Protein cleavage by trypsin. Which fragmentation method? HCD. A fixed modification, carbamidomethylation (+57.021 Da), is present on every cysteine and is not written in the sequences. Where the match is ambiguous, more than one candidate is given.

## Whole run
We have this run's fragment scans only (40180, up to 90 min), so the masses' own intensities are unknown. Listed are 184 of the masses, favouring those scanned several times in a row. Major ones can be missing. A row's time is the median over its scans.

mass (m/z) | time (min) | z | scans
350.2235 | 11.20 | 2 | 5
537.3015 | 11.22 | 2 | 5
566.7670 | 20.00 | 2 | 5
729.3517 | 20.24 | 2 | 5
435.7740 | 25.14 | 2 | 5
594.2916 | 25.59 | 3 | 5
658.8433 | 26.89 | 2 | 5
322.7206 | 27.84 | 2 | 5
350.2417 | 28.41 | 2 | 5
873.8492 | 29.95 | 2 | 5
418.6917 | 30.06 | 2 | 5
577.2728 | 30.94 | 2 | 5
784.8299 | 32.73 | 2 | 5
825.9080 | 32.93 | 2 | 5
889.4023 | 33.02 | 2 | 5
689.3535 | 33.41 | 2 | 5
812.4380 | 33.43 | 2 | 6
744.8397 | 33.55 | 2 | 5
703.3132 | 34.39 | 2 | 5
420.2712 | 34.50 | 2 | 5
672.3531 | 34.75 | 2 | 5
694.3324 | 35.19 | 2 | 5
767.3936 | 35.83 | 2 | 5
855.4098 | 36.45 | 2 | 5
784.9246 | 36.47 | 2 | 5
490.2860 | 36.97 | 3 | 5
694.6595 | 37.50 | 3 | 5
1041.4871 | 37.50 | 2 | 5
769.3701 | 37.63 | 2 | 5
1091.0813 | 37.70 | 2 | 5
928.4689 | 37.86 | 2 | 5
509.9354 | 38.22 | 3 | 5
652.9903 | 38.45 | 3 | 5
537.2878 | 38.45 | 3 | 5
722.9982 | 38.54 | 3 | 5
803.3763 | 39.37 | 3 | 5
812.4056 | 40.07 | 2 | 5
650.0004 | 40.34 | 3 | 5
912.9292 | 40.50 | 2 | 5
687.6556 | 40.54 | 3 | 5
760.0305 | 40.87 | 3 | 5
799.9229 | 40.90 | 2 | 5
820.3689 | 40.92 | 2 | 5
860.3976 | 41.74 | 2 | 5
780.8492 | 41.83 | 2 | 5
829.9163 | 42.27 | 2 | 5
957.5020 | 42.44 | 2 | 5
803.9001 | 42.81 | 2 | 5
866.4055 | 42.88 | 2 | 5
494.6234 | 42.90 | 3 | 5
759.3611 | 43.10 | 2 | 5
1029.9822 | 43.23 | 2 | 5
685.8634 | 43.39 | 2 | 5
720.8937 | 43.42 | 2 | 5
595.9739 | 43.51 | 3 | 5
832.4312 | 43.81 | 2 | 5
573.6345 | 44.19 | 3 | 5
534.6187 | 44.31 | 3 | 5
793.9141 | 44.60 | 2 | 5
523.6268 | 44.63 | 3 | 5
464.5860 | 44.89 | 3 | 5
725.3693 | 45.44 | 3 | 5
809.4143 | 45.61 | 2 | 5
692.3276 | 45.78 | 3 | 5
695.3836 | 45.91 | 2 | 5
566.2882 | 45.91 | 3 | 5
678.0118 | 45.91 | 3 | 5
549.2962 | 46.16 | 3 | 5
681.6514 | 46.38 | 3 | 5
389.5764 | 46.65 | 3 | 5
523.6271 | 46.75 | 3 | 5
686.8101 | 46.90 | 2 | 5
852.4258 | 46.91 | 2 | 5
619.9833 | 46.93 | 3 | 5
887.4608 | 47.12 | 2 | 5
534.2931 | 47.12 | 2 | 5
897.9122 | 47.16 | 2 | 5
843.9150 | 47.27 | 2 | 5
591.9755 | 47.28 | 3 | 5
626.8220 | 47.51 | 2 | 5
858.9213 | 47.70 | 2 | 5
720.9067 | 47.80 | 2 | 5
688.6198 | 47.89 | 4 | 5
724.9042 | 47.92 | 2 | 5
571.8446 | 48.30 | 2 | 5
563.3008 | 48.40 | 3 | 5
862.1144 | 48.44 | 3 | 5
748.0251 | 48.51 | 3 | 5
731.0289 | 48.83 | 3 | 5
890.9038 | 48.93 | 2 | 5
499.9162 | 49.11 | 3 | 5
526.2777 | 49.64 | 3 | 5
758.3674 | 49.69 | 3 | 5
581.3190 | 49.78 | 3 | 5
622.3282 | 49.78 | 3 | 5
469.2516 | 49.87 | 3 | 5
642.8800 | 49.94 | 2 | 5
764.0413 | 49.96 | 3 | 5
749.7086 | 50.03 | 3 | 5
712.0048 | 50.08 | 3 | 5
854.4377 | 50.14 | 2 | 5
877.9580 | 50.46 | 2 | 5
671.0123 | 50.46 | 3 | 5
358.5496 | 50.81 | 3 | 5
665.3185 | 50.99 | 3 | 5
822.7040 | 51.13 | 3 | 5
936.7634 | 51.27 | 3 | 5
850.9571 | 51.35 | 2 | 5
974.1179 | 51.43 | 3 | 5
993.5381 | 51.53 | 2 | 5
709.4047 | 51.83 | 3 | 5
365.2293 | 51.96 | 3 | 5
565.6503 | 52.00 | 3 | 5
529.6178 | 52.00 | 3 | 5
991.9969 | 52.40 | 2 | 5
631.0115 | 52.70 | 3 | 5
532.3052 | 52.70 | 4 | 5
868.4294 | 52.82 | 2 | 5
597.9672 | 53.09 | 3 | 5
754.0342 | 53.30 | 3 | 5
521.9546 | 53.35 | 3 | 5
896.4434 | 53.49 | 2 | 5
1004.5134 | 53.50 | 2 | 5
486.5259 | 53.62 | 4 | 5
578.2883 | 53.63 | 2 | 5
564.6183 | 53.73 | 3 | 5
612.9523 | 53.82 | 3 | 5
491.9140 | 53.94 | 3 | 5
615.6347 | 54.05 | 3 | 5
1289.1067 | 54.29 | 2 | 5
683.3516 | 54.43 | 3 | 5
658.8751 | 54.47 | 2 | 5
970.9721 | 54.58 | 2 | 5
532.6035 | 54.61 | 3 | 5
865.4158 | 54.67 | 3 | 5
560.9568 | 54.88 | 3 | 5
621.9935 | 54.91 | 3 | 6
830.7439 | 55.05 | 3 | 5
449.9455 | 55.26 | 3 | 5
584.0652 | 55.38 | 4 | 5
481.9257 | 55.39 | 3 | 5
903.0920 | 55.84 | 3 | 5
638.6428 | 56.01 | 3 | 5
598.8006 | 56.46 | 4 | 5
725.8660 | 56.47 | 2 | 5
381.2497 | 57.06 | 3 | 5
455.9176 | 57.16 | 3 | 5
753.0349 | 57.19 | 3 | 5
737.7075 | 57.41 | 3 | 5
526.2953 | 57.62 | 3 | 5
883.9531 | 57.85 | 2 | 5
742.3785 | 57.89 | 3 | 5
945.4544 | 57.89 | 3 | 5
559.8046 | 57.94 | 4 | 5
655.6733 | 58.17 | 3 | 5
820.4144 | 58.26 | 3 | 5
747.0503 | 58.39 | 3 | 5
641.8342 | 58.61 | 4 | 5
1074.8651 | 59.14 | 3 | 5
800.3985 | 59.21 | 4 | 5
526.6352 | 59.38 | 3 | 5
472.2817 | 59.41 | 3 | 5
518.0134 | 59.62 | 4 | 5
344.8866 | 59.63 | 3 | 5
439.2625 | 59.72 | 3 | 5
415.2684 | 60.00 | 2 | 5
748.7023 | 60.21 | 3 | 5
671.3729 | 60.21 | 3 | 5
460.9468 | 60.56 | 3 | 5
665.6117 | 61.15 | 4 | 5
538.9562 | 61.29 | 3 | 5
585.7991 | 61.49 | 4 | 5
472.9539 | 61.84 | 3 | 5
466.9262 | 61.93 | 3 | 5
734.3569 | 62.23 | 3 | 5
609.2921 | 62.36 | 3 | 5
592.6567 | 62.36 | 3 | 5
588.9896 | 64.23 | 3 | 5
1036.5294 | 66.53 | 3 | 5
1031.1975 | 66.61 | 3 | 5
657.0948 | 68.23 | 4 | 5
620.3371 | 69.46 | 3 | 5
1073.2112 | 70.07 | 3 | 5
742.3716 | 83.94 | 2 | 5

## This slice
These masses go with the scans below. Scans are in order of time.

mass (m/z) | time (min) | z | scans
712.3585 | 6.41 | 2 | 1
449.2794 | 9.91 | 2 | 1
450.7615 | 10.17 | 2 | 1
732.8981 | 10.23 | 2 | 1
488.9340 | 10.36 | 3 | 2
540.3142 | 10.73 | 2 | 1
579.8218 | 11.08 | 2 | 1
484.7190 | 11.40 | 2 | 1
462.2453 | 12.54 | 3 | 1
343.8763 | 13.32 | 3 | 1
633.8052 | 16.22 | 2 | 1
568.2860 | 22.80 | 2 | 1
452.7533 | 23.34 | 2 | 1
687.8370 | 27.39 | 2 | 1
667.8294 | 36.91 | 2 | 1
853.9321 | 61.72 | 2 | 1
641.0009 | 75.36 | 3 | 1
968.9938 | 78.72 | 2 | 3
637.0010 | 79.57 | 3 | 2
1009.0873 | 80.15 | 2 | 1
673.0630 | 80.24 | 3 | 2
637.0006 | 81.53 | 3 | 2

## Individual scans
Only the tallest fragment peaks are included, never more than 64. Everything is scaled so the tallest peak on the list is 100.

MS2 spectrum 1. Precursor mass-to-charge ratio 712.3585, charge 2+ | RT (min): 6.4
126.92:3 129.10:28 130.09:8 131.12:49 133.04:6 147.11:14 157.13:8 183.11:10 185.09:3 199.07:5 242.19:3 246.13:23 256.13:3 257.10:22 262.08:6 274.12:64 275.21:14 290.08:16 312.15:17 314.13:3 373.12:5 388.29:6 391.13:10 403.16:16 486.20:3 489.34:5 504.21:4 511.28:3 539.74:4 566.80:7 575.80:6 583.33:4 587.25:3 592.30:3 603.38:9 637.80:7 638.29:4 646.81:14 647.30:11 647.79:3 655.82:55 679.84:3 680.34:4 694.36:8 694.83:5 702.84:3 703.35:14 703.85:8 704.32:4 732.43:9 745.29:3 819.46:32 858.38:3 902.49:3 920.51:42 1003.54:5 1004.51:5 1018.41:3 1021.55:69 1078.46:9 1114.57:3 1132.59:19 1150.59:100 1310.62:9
Leading candidate: LCETTSENTLKK (secure)
Labelled peaks: 129.10 is y1-H2O+, 130.09 is y1-NH3+, 133.04 is Imm-C(cam), 147.11 is y1+, 242.19 is internal LK, 246.13 is a2+, 262.08 is internal CE-CO, 274.12 is b2+, 275.21 is y2+, 290.08 is internal CE, 373.12 is internal CET-H2O, 388.29 is y3+, 391.13 is internal CET, 403.16 is b3+, 486.20 is b4-H2O+, 489.34 is y4+, 504.21 is b4+, 511.28 is y9++, 566.80 is y10-H2O++, 575.80 is y10++, 587.25 is b5-H2O+, 603.38 is y5+, 646.81 is y11-H2O++, 647.30 is y11-NH3++, 655.82 is y11++, 703.35 is p-H2O++, 703.85 is p-NH3++, 732.43 is y6+, 819.46 is y7+, 902.49 is y8-H2O+, 920.51 is y8+, 1003.54 is y9-H2O+, 1018.41 is b9-H2O+, 1021.55 is y9+, 1132.59 is y10-H2O+, 1150.59 is y10+, 1310.62 is y11+

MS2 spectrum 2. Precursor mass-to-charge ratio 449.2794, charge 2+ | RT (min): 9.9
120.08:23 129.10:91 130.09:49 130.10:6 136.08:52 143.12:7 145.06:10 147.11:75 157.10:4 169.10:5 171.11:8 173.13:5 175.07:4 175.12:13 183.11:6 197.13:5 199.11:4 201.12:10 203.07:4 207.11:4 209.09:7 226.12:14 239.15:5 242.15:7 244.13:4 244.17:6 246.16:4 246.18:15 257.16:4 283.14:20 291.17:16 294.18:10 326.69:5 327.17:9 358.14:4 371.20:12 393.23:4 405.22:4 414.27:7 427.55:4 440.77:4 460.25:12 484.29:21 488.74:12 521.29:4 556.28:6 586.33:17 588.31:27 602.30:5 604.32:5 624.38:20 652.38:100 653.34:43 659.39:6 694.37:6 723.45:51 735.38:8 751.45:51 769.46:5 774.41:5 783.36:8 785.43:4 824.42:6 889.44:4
Leading candidate: VRDIPAVK (secure)
Labelled peaks: 129.10 is y1-H2O+, 130.09 is y1-NH3+, 130.10 is y1-H2O+ isotope, 147.11 is y1+, 239.15 is b2-NH3+, 246.18 is y2+, 291.17 is b5++, 326.69 is b6++, 371.20 is b3+, 414.27 is y4+, 440.77 is p-NH3++, 484.29 is b4+, 624.38 is a6+, 652.38 is b6+, 723.45 is a7+, 751.45 is b7+

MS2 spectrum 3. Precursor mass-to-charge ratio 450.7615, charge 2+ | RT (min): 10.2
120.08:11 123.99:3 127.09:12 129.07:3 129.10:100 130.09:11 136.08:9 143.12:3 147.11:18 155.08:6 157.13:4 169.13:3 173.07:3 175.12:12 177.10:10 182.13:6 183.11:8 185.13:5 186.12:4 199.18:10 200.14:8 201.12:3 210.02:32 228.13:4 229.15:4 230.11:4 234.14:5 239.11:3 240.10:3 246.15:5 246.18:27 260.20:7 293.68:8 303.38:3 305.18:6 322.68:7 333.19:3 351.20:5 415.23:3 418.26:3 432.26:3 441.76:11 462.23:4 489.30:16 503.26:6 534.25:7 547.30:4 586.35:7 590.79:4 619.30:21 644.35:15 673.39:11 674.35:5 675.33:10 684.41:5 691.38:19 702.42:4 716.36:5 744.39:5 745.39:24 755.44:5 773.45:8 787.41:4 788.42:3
Leading candidate: QVSPAIASK (secure)
Labelled peaks: 129.10 is y1-H2O+, 130.09 is y1-NH3+, 147.11 is y1+, 200.14 is a2+, 201.12 is y4-NH3++, 228.13 is b2+, 234.14 is y2+, 293.68 is y6++, 305.18 is y3+, 418.26 is y4+, 441.76 is p-H2O++, 489.30 is y5+, 586.35 is y6+, 673.39 is y7+

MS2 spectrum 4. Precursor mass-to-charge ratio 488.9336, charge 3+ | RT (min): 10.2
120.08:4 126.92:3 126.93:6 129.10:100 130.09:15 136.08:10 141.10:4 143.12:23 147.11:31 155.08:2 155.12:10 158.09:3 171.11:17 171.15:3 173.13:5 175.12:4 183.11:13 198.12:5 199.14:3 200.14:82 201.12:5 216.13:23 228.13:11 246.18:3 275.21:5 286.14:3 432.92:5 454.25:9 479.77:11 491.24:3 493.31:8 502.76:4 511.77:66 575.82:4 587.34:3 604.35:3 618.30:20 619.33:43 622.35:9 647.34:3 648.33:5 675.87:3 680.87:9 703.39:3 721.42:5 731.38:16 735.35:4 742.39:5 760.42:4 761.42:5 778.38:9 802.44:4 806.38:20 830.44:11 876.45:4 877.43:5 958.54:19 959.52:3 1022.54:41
Leading candidate: NISKPGM[+15.9949]VEAFKK (secure)
Labelled peaks: 120.08 is Imm-F, 129.10 is y1-H2O+, 130.09 is y1-NH3+, 147.11 is y1+, 155.08 is internal PG, 173.13 is internal IS-CO, 183.11 is internal IS-H2O, 198.12 is internal SK-H2O, 200.14 is a2+, 201.12 is internal IS, 216.13 is internal SK, 228.13 is b2+, 275.21 is y2+, 479.77 is y9-CH4SO++, 493.31 is y4+, 502.76 is y9-H2O++, 511.77 is y9++, 575.82 is y10++, 587.34 is y11-CH4SO++, 604.35 is y5-H2O+, 619.33 is y11++, 622.35 is y5+, 675.87 is y12++, 721.42 is y6+, 958.54 is y9-CH4SO+, 1022.54 is y9+

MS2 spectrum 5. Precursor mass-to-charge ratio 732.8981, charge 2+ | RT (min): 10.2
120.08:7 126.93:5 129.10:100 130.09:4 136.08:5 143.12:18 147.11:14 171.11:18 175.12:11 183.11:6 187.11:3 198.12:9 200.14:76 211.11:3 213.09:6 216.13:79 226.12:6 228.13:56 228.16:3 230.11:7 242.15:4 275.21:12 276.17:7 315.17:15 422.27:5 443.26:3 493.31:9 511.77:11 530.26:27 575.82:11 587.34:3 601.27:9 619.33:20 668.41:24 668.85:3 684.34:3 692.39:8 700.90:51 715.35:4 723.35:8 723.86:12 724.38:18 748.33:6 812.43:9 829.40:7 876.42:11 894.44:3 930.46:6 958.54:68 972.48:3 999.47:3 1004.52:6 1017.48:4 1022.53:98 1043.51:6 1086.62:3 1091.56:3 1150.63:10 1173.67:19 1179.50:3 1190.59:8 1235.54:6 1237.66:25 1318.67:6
The same neutral mass as scan 4, at another charge and at about the same time. The peaks in common include scan 4's b2+, y1+, y2+, y4+, y9+, y9++, y10++ and y11++.
Leading candidate: NISKPGM[+15.9949]VEAFKK (secure)
Labelled peaks: 120.08 is Imm-F, 129.10 is y1-H2O+, 130.09 is y1-NH3+, 147.11 is y1+, 198.12 is internal SK-H2O, 200.14 is a2+, 211.11 is b2-NH3+, 216.13 is internal SK, 228.13 is b2+, 275.21 is y2+, 276.17 is internal FK, 315.17 is b3+, 422.27 is y3+, 443.26 is b4+, 493.31 is y4+, 511.77 is y9++, 575.82 is y10++, 587.34 is y11-CH4SO++, 619.33 is y11++, 700.90 is p-CH4SO++, 724.38 is p-NH3++, 958.54 is y9-CH4SO+, 972.48 is b9+, 1004.52 is y9-H2O+, 1022.53 is y9+, 1043.51 is b10+, 1150.63 is y10+, 1173.67 is y11-CH4SO+, 1190.59 is b11+, 1237.66 is y11+, 1318.67 is b12+

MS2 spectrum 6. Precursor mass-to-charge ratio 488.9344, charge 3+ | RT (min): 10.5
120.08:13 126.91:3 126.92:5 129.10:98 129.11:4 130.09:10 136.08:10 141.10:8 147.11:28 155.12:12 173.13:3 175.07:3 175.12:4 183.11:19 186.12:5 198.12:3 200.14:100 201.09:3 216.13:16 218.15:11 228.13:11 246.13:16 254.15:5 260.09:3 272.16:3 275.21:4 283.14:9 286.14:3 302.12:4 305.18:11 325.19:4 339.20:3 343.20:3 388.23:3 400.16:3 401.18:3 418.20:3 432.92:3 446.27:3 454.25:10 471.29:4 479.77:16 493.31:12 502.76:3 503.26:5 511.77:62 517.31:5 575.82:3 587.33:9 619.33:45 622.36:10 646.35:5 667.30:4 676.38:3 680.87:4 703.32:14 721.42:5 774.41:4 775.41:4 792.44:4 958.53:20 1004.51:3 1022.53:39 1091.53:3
Same neutral mass as scan 5, in a different charge state and at about the same time. Recurring here: scan 5's b2+, y1+, y2+, y4+, y9+, y9++, y10++ and y11++.
Leading candidate: NISKPGM[+15.9949]VEAFKK (secure)
Labelled peaks: 120.08 is Imm-F, 129.10 is y1-H2O+, 130.09 is y1-NH3+, 147.11 is y1+, 198.12 is internal SK-H2O, 200.14 is a2+, 201.09 is internal EA, 216.13 is internal SK, 228.13 is b2+, 275.21 is y2+, 302.12 is internal PGM[+15.9949], 401.18 is internal PGM[+15.9949]V, 479.77 is y9-CH4SO++, 493.31 is y4+, 502.76 is y9-H2O++, 503.26 is y9-NH3++, 511.77 is y9++, 575.82 is y10++, 587.33 is y11-CH4SO++, 619.33 is y11++, 622.36 is y5+, 721.42 is y6+, 958.53 is y9-CH4SO+, 1004.51 is y9-H2O+, 1022.53 is y9+

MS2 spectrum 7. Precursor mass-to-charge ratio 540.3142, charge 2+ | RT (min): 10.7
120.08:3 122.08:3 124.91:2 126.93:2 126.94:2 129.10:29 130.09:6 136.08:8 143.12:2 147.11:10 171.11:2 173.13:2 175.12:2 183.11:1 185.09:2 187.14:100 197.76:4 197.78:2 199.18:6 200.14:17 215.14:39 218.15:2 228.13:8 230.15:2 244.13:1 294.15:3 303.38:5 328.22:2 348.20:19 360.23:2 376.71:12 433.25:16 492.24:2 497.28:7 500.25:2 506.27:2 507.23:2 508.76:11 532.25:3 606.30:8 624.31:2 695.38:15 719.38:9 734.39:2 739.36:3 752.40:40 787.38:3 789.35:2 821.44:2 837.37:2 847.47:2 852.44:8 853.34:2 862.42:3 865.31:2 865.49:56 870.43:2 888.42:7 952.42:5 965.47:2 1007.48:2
Leading candidate: TILGPTHNVK (probable)
Labelled peaks: 129.10 is y1-H2O+, 130.09 is y1-NH3+, 143.12 is internal LG-CO, 147.11 is y1+, 171.11 is internal LG, 187.14 is a2+, 215.14 is b2+, 328.22 is b3+, 348.20 is y6++, 360.23 is y3+, 376.71 is y7++, 433.25 is y8++, 497.28 is y4+, 695.38 is y6+, 734.39 is y7-H2O+, 752.40 is y7+, 847.47 is y8-H2O+, 865.49 is y8+

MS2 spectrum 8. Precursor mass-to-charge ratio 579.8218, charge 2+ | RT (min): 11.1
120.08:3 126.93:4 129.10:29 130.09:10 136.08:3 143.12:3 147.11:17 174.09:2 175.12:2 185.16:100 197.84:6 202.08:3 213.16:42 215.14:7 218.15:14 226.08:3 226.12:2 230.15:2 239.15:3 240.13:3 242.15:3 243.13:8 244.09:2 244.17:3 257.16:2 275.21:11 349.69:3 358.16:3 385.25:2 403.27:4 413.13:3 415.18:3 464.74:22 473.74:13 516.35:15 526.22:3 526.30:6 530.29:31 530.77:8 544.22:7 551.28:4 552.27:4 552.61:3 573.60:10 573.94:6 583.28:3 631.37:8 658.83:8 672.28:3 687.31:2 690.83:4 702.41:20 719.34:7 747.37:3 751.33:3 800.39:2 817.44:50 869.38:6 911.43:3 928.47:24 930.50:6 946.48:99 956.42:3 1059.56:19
Leading candidate: VLEDADLQKK (secure)
Labelled peaks: 129.10 is y1-H2O+, 130.09 is y1-NH3+, 147.11 is y1+, 185.16 is a2+, 213.16 is b2+, 215.14 is internal LE-CO, 242.15 is internal LQ, 243.13 is internal LE, 257.16 is internal QK, 275.21 is y2+, 358.16 is internal LED, 385.25 is y3-H2O+, 403.27 is y3+, 415.18 is internal DADL, 464.74 is y8-H2O++, 473.74 is y8++, 516.35 is y4+, 530.29 is y9++, 631.37 is y5+, 702.41 is y6+, 817.44 is y7+, 928.47 is y8-H2O+, 946.48 is y8+, 1059.56 is y9+

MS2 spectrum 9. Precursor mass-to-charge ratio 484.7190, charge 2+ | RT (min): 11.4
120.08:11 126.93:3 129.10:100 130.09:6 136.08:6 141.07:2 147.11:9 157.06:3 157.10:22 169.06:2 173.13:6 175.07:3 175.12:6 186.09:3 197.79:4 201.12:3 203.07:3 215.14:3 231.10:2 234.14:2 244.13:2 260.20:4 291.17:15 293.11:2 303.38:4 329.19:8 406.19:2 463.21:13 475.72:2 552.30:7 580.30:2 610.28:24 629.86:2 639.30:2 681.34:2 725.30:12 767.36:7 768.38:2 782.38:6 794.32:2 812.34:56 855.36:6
Leading candidate: GVSDFGDGSK (secure)
Labelled peaks: 120.08 is Imm-F, 129.10 is a2+, 130.09 is y1-NH3+, 147.11 is y1+, 157.10 is b2+, 175.07 is internal SD-CO, 203.07 is internal SD, 234.14 is y2+, 244.13 is b3+, 291.17 is y3+, 406.19 is y4+, 463.21 is y5+, 475.72 is p-H2O++, 610.28 is y6+, 725.30 is y7+, 794.32 is y8-H2O+, 812.34 is y8+

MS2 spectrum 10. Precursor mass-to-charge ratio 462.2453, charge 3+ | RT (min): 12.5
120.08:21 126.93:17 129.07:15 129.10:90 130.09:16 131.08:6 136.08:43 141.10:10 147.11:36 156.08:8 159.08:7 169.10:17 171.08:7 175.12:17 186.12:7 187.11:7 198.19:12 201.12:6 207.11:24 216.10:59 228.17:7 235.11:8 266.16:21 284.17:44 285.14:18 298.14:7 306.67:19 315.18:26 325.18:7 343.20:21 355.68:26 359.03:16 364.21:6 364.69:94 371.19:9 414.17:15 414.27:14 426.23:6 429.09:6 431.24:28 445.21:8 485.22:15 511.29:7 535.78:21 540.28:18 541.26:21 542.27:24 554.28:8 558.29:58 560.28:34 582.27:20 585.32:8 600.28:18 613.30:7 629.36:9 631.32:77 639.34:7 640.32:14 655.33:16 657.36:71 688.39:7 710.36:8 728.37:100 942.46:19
Leading candidate: TNVKDVPAEFHK (secure)
Labelled peaks: 120.08 is Imm-F, 129.10 is y1-H2O+, 130.09 is y1-NH3+, 141.10 is internal PA-CO, 147.11 is y1+, 169.10 is internal PA, 216.10 is b2+, 228.17 is internal VK, 266.16 is y2-H2O+, 284.17 is y2+, 285.14 is internal FH, 298.14 is b3-NH3+, 343.20 is internal VKD, 355.68 is y6-H2O++, 364.69 is y6++, 414.17 is internal EFH, 426.23 is b4-NH3+, 431.24 is y3+, 445.21 is internal PAEF, 485.22 is internal AEFH, 535.78 is y9++, 540.28 is b5-H2O+, 541.26 is b5-NH3+, 542.27 is y4-H2O+, 558.29 is b5+, 560.28 is y4+, 582.27 is internal PAEFH, 585.32 is y10++, 613.30 is y5-H2O+, 629.36 is a6+, 631.32 is y5+, 639.34 is b6-H2O+, 657.36 is b6+, 710.36 is y6-H2O+, 728.37 is y6+, 942.46 is y8+

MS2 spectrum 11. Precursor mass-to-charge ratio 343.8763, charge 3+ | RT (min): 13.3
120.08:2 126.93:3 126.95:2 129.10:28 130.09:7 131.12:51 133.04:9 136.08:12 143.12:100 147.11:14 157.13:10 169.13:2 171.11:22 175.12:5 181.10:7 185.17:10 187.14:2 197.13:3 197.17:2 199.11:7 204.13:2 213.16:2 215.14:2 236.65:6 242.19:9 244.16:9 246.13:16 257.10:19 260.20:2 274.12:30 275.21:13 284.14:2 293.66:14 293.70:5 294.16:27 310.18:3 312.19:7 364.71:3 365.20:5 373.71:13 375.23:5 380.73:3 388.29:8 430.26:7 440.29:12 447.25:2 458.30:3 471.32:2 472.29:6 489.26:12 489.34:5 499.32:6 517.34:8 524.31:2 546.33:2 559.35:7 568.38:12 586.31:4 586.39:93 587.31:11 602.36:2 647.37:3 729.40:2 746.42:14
Leading candidate: AVLCPTIKK (secure)
Labelled peaks: 129.10 is y1-H2O+, 130.09 is y1-NH3+, 133.04 is Imm-C(cam), 143.12 is a2+, 147.11 is y1+, 171.11 is b2+, 181.10 is internal PT-H2O, 185.17 is internal VL-CO, 187.14 is internal TI-CO, 197.13 is internal TI-H2O, 199.11 is internal PT, 213.16 is internal VL, 215.14 is internal TI, 242.19 is internal IK, 246.13 is internal LC-CO, 274.12 is internal LC, 275.21 is y2+, 293.70 is y5++, 312.19 is internal PTI, 364.71 is y6-H2O++, 365.20 is y6-NH3++, 373.71 is y6++, 388.29 is y3+, 430.26 is y7++, 440.29 is internal PTIK, 489.34 is y4+, 568.38 is y5-H2O+, 586.39 is y5+, 729.40 is y6-NH3+, 746.42 is y6+

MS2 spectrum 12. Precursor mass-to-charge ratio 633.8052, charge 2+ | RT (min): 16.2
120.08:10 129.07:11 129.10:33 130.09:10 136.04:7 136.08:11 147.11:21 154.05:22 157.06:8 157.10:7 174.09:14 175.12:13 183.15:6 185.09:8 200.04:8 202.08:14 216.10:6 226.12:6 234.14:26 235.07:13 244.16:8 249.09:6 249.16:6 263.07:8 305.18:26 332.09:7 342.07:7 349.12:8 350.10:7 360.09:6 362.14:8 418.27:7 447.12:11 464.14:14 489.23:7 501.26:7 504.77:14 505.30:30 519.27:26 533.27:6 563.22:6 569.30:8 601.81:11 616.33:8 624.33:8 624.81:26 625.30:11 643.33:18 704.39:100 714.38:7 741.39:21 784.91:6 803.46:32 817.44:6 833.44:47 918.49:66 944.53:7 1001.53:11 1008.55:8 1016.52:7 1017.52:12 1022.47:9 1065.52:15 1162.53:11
Leading candidate: NSM[+15.9949]DVAQSLASK (secure)
Labelled peaks: 129.10 is y1-H2O+, 130.09 is y1-NH3+, 147.11 is y1+, 174.09 is a2+, 202.08 is b2+, 216.10 is internal QS, 234.14 is y2+, 235.07 is internal SM[+15.9949], 263.07 is internal M[+15.9949]D, 305.18 is y3+, 332.09 is b3-NH3+, 349.12 is b3+, 350.10 is internal SM[+15.9949]D, 362.14 is internal M[+15.9949]DV, 418.27 is y4+, 447.12 is b4-NH3+, 464.14 is b4+, 501.26 is y10-CH4SO++, 505.30 is y5+, 533.27 is y10++, 563.22 is b5+, 601.81 is p-CH4SO++, 616.33 is y6-NH3+, 704.39 is y7+, 803.46 is y8+, 918.49 is y9+, 1001.53 is y10-CH4SO+, 1065.52 is y10+

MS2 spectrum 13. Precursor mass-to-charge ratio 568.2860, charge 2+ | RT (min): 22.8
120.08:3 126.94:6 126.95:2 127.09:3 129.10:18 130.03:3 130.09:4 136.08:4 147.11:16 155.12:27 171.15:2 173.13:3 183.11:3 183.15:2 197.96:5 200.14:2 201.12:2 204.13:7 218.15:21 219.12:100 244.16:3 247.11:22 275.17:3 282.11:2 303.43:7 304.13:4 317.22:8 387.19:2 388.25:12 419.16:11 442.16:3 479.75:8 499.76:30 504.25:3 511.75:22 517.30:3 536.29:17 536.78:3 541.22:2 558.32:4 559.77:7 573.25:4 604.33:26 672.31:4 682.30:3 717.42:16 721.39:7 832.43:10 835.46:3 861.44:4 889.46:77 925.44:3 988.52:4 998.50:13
Leading candidate: M[+15.9949]VGDISEAVAK (secure)
Labelled peaks: 129.10 is y1-H2O+, 130.09 is y1-NH3+, 147.11 is y1+, 183.11 is b2-CH4SO+, 200.14 is y2-H2O+, 201.12 is y2-NH3+, 218.15 is y2+, 219.12 is a2+, 247.11 is b2+, 304.13 is b3+, 317.22 is y3+, 387.19 is internal SEAV, 388.25 is y4+, 419.16 is b4+, 517.30 is y5+, 536.29 is p-CH4SO++, 559.77 is p-NH3++, 604.33 is y6+, 717.42 is y7+, 832.43 is y8+, 889.46 is y9+, 988.52 is y10+

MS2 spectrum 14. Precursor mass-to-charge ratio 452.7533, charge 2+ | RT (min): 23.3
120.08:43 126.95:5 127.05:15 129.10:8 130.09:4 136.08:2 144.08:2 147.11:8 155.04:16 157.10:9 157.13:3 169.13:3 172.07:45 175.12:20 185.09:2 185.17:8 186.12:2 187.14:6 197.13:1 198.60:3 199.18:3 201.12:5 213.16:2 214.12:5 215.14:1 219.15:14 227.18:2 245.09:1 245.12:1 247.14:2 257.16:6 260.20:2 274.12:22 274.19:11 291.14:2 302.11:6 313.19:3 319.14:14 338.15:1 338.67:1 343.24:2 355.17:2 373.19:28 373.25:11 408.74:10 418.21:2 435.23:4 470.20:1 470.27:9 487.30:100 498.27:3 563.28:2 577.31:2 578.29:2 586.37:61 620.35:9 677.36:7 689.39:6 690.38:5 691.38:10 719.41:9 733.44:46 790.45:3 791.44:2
Leading candidate: GNFVNVVR (secure)
Labelled peaks: 120.08 is Imm-F, 144.08 is a2+, 155.04 is b2-NH3+, 172.07 is b2+, 175.12 is y1+, 186.12 is internal VN-CO, 214.12 is internal VN, 219.15 is internal FV-CO, 247.14 is internal FV, 257.16 is y2-NH3+, 274.19 is y2+, 291.14 is a3+, 302.11 is b3-NH3+, 313.19 is internal VNV, 319.14 is b3+, 373.25 is y3+, 418.21 is b4+, 470.27 is y4-NH3+, 487.30 is y4+, 586.37 is y5+, 733.44 is y6+

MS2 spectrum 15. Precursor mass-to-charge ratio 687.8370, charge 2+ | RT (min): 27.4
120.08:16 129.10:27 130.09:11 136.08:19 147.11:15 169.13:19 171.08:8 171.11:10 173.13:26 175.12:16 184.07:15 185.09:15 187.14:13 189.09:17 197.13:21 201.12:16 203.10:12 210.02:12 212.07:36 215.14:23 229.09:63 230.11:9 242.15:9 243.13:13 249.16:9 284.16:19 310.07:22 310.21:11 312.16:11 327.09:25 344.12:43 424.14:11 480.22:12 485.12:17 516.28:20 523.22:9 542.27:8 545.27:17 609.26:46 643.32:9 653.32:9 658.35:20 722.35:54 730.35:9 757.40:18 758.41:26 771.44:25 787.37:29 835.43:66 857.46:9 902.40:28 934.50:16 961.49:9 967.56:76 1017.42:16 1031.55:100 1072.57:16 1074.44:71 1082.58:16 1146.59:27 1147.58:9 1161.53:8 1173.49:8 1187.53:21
Leading candidate: NNDPVLIEM[+15.9949]ASR (secure)
Labelled peaks: 175.12 is y1+, 212.07 is b2-NH3+, 229.09 is b2+, 310.21 is internal PVL, 312.16 is internal DPV, 327.09 is b3-NH3+, 344.12 is b3+, 424.14 is b4-NH3+, 480.22 is y4+, 516.28 is y9++, 523.22 is b5-NH3+, 545.27 is y5-CH4SO+, 609.26 is y5+, 653.32 is b6+, 658.35 is y6-CH4SO+, 722.35 is y6+, 771.44 is y7-CH4SO+, 835.43 is y7+, 934.50 is y8+, 967.56 is y9-CH4SO+, 1031.55 is y9+, 1082.58 is y10-CH4SO+

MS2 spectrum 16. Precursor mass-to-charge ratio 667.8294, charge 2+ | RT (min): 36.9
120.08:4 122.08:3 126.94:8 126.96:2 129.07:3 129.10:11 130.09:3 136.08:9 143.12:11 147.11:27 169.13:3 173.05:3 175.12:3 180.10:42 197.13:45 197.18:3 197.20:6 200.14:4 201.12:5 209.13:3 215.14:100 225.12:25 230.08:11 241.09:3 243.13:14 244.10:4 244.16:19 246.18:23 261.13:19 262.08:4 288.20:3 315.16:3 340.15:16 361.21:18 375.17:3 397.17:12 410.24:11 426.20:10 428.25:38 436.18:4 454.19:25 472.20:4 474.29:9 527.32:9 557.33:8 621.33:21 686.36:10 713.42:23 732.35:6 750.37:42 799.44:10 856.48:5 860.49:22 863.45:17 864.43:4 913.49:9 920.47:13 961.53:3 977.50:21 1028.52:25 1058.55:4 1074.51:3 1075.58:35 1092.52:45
Leading candidate: EIDGGLEM[+15.9949]IDVK (secure)
Labelled peaks: 129.10 is y1-H2O+, 130.09 is y1-NH3+, 147.11 is y1+, 173.05 is internal DG, 215.14 is a2+, 225.12 is b2-H2O+, 230.08 is internal DGG, 243.13 is b2+, 246.18 is y2+, 340.15 is b3-H2O+, 361.21 is y3+, 397.17 is b4-H2O+, 454.19 is b5-H2O+, 472.20 is b5+, 474.29 is y4+, 557.33 is y5-CH4SO+, 621.33 is y5+, 732.35 is y6-H2O+, 750.37 is y6+, 856.48 is y8-CH4SO+, 863.45 is y7+, 920.47 is y8+, 977.50 is y9+, 1028.52 is y10-CH4SO+, 1074.51 is y10-H2O+, 1092.52 is y10+
Probable co-eluting peptide: IM[+15.9949]NTFSVVPSPK (2+, m/z 668.35): 244.16 is y2+, 261.13 is b2+, 375.17 is b3+, 428.25 is y4+, 527.32 is y5+, 713.42 is y7+, 860.49 is y8+, 961.53 is y9+, 1075.58 is y10+

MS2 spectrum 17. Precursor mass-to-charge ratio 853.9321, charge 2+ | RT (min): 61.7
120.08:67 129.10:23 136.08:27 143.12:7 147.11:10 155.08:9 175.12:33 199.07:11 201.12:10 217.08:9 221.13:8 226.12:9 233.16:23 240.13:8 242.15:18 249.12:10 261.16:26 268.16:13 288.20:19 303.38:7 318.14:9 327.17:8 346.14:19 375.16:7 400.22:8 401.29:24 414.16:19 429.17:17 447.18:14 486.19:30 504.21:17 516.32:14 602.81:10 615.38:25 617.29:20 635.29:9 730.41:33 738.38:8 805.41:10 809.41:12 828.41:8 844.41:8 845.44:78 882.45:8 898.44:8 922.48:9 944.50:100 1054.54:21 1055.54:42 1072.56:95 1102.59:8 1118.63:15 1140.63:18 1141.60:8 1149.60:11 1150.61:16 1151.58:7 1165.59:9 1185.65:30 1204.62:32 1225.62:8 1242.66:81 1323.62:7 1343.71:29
Leading candidate: ESFTGLQVDDVDLIR (secure)
Labelled peaks: 120.08 is Imm-F, 175.12 is y1+, 199.07 is b2-H2O+, 217.08 is b2+, 221.13 is internal FT-CO, 242.15 is internal LQ, 249.12 is internal FT, 288.20 is y2+, 346.14 is b3-H2O+, 400.22 is internal TGLQ, 401.29 is y3+, 447.18 is b4-H2O+, 504.21 is b5-H2O+, 516.32 is y4+, 615.38 is y5+, 617.29 is b6-H2O+, 730.41 is y6+, 828.41 is y7-NH3+, 844.41 is b8-H2O+, 845.44 is y7+, 944.50 is y8+, 1054.54 is y9-H2O+, 1055.54 is y9-NH3+, 1072.56 is y9+, 1185.65 is y10+, 1242.66 is y11+, 1343.71 is y12+

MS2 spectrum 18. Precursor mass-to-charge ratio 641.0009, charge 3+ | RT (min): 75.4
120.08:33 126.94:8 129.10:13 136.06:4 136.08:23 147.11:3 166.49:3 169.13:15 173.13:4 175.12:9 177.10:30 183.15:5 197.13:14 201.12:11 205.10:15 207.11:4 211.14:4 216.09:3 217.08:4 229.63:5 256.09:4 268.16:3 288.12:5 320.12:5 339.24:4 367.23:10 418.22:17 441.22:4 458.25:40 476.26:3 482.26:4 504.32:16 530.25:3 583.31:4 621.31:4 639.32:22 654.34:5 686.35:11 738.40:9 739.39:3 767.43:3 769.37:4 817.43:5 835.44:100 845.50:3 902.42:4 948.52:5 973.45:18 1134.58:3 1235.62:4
Leading candidate: GFDPLGVTDALPVYW[+15.9949]VR (favoured)
Labelled peaks: 120.08 is Imm-F, 136.08 is Imm-Y, 169.13 is internal PV-CO, 173.13 is internal VT-CO, 175.12 is y1+, 177.10 is a2+, 183.15 is internal PL-CO, 197.13 is internal PV, 201.12 is internal VT, 205.10 is b2+, 211.14 is internal PL, 217.08 is internal TD, 268.16 is internal PLG, 288.12 is internal TDA, 320.12 is b3+, 367.23 is internal PLGV, 418.22 is y6++, 458.25 is y3-H2O+, 476.26 is y3+, 530.25 is b5+, 621.31 is y4-H2O+, 639.32 is y4+, 686.35 is b7+, 738.40 is y5+, 769.37 is b8-H2O+, 835.44 is y6+, 902.42 is b9+, 948.52 is y7+, 973.45 is b10+, 1134.58 is y9+, 1235.62 is y10+

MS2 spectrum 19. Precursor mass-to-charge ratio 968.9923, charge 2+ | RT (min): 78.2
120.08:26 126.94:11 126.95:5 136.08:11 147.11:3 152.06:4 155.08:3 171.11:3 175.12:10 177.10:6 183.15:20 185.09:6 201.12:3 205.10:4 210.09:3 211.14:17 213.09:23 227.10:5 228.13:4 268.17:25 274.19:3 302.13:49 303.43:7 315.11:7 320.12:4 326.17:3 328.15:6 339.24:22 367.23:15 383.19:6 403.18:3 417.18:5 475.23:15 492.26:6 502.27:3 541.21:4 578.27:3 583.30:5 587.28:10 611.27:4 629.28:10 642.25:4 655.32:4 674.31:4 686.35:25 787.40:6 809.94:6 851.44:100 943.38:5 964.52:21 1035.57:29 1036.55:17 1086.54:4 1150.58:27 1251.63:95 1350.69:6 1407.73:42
Leading candidate: GFDPLGVTDALPVYW[+31.9898]VR (probable)
Labelled peaks: 120.08 is Imm-F, 136.08 is Imm-Y, 171.11 is internal LG, 175.12 is y1+, 177.10 is a2+, 183.15 is internal PL-CO, 185.09 is internal DP-CO, 201.12 is internal VT, 205.10 is b2+, 211.14 is internal PL, 213.09 is internal DP, 268.17 is internal PLG, 274.19 is y2+, 320.12 is b3+, 326.17 is internal DPL, 367.23 is internal PLGV, 383.19 is internal DPLG, 417.18 is b4+, 475.23 is y3-NH3+, 492.26 is y3+, 587.28 is b6+, 655.32 is y4+, 686.35 is b7+, 787.40 is b8+, 851.44 is y6+, 964.52 is y7+, 1035.57 is y8+, 1086.54 is b11+, 1150.58 is y9+, 1251.63 is y10+, 1407.73 is y12+

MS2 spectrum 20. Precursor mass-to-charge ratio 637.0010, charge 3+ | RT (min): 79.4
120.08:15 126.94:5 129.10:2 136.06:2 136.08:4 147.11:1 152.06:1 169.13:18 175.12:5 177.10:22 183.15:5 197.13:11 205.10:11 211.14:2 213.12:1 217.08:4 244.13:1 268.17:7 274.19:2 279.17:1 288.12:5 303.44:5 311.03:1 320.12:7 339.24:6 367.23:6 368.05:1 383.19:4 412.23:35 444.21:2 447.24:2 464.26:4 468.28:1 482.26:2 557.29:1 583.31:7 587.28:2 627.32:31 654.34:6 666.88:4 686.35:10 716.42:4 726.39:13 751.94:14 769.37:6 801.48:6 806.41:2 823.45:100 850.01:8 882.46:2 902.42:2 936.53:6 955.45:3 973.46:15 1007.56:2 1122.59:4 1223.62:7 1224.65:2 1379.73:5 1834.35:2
Relative to scan 19, the neutral mass is about 27.99 Da lighter. Shared peaks include scan 19's b2+, b3+, b6+, b7+, y1+ and y2+. Moved by the same mass: scan 19's y3+ to 464.26, y4+ to 627.32, y6+ to 823.45, y7+ to 936.53, y8+ to 1007.56.
Leading candidate: GFDPLGVTDALPVYW[+3.9949]VR (probable)
Labelled peaks: 120.08 is Imm-F, 136.08 is Imm-Y, 169.13 is internal PV-CO, 175.12 is y1+, 177.10 is a2+, 183.15 is internal PL-CO, 197.13 is internal PV, 205.10 is b2+, 211.14 is internal PL, 217.08 is internal TD, 268.17 is internal PLG, 274.19 is y2+, 288.12 is internal TDA, 320.12 is b3+, 367.23 is internal PLGV, 383.19 is internal DPLG, 412.23 is y6++, 447.24 is y3-NH3+, 464.26 is y3+, 468.28 is internal PLGVT, 583.31 is internal PLGVTD, 587.28 is b6+, 627.32 is y4+, 686.35 is b7+, 726.39 is y5+, 806.41 is y6-NH3+, 823.45 is y6+, 902.42 is b9+, 936.53 is y7+, 955.45 is b10-H2O+, 973.46 is b10+, 1007.56 is y8+, 1122.59 is y9+, 1223.62 is y10+, 1379.73 is y12+

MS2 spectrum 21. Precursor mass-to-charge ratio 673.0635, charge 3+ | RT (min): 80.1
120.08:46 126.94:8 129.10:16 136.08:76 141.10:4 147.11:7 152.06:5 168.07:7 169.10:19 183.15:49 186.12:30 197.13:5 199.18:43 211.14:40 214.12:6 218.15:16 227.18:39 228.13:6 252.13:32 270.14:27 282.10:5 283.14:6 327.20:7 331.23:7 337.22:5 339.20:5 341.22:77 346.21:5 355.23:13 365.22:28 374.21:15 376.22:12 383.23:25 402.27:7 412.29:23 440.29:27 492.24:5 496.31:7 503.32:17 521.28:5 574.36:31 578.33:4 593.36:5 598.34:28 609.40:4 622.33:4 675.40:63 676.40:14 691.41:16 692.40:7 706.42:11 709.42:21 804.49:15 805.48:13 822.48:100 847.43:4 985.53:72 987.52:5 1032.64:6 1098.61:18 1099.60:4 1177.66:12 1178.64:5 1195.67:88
Leading candidate: ILNVPATLPLYFTATALAK (secure)
Labelled peaks: 120.08 is Imm-F, 129.10 is y1-H2O+, 136.08 is Imm-Y, 141.10 is internal PA-CO, 147.11 is y1+, 169.10 is internal PA, 183.15 is internal LP-CO, 186.12 is internal NV-CO, 197.13 is internal VP, 199.18 is a2+, 211.14 is internal LP, 214.12 is internal NV, 218.15 is y2+, 227.18 is b2+, 228.13 is internal LN, 252.13 is internal PAT-H2O, 270.14 is internal PAT, 327.20 is internal LNV, 331.23 is y3+, 341.22 is b3+, 374.21 is internal PLY, 383.23 is internal PATL, 402.27 is y4+, 412.29 is a4+, 440.29 is b4+, 503.32 is y5+, 521.28 is internal PLYF, 574.36 is y6+, 593.36 is internal PATLPL, 598.34 is y11++, 622.33 is internal PLYFT, 675.40 is y7+, 691.41 is b7-H2O+, 692.40 is b7-NH3+, 709.42 is b7+, 805.48 is b8-NH3+, 985.53 is y9+, 1032.64 is b10+, 1098.61 is y10+, 1177.66 is y11-H2O+, 1178.64 is y11-NH3+, 1195.67 is y11+

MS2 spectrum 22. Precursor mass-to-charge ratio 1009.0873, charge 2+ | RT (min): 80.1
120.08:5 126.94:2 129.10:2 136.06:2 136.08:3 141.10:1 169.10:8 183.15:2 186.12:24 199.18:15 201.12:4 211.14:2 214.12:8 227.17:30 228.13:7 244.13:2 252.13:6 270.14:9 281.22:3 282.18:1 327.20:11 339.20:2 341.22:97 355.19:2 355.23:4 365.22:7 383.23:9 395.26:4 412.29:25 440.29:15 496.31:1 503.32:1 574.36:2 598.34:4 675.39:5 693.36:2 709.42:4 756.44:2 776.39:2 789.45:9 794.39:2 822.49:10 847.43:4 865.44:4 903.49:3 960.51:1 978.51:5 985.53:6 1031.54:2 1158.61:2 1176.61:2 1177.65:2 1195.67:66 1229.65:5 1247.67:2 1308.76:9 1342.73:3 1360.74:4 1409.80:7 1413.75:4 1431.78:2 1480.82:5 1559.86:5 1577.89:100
The same neutral mass as scan 21, in a different charge state and at about the same time. Recurring here: scan 21's b3+, b4+, b7+, y5+, y6+, y9+, y11+ and y11++.
Leading candidate: ILNVPATLPLYFTATALAK (secure)
Labelled peaks: 120.08 is Imm-F, 129.10 is y1-H2O+, 136.08 is Imm-Y, 141.10 is internal PA-CO, 169.10 is internal PA, 183.15 is internal LP-CO, 186.12 is internal NV-CO, 199.18 is a2+, 201.12 is y2-NH3+, 211.14 is internal LP, 214.12 is internal NV, 227.17 is b2+, 228.13 is internal LN, 244.13 is internal ATA, 252.13 is internal PAT-H2O, 270.14 is internal PAT, 327.20 is internal LNV, 341.22 is b3+, 383.23 is internal PATL, 412.29 is a4+, 440.29 is b4+, 503.32 is y5+, 574.36 is y6+, 598.34 is y11++, 693.36 is internal PLYFTA, 709.42 is b7+, 789.45 is y15++, 985.53 is y9+, 1177.65 is y11-H2O+, 1195.67 is y11+, 1308.76 is y12+, 1409.80 is y13+, 1480.82 is y14+, 1559.86 is y15-H2O+, 1577.89 is y15+

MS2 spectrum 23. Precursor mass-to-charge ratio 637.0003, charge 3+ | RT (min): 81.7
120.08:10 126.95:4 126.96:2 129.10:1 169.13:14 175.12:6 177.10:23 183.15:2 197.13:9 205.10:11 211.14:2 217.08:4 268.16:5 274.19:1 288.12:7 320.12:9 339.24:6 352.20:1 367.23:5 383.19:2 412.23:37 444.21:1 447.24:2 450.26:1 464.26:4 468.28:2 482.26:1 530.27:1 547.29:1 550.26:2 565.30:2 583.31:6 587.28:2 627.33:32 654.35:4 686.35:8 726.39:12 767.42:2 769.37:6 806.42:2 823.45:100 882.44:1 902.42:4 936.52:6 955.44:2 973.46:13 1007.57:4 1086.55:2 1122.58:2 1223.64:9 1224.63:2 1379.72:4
The same precursor as scan 20, but 2 min later. The peaks in common include that scan's y5+, y6+, y6++, y7+, y8+, y9+, y10+ and y12+.
Leading candidate: GFDPLGVTDALPVYW[+3.9949]VR (probable)
Labelled peaks: 120.08 is Imm-F, 169.13 is internal PV-CO, 175.12 is y1+, 177.10 is a2+, 183.15 is internal PL-CO, 197.13 is internal PV, 205.10 is b2+, 211.14 is internal PL, 217.08 is internal TD, 268.16 is internal PLG, 274.19 is y2+, 288.12 is internal TDA, 320.12 is b3+, 367.23 is internal PLGV, 383.19 is internal DPLG, 412.23 is y6++, 447.24 is y3-NH3+, 464.26 is y3+, 468.28 is internal PLGVT, 530.27 is b5+, 550.26 is internal PVYW[+3.9949], 583.31 is internal PLGVTD, 587.28 is b6+, 627.33 is y4+, 686.35 is b7+, 726.39 is y5+, 806.42 is y6-NH3+, 823.45 is y6+, 902.42 is b9+, 936.52 is y7+, 955.44 is b10-H2O+, 973.46 is b10+, 1007.57 is y8+, 1086.55 is b11+, 1122.58 is y9+, 1223.64 is y10+, 1379.72 is y12+

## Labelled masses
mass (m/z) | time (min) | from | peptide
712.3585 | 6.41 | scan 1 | LCETTSENTLKK
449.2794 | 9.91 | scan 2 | VRDIPAVK
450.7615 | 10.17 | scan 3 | QVSPAIASK
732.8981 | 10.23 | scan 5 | NISKPGM[+15.9949]VEAFKK
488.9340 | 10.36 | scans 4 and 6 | NISKPGM[+15.9949]VEAFKK
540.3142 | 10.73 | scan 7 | TILGPTHNVK
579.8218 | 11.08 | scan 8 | VLEDADLQKK
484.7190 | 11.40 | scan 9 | GVSDFGDGSK
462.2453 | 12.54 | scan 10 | TNVKDVPAEFHK
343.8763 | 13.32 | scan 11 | AVLCPTIKK
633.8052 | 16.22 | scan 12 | NSM[+15.9949]DVAQSLASK
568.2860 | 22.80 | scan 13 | M[+15.9949]VGDISEAVAK
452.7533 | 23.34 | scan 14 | GNFVNVVR
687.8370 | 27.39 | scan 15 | NNDPVLIEM[+15.9949]ASR
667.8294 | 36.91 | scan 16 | EIDGGLEM[+15.9949]IDVK
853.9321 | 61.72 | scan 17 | ESFTGLQVDDVDLIR
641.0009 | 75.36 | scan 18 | GFDPLGVTDALPVYW[+15.9949]VR (uncertain)
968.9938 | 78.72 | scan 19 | GFDPLGVTDALPVYW[+31.9898]VR
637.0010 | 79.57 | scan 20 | GFDPLGVTDALPVYW[+3.9949]VR
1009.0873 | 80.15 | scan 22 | ILNVPATLPLYFTATALAK
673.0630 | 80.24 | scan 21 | ILNVPATLPLYFTATALAK
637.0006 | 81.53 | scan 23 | GFDPLGVTDALPVYW[+3.9949]VR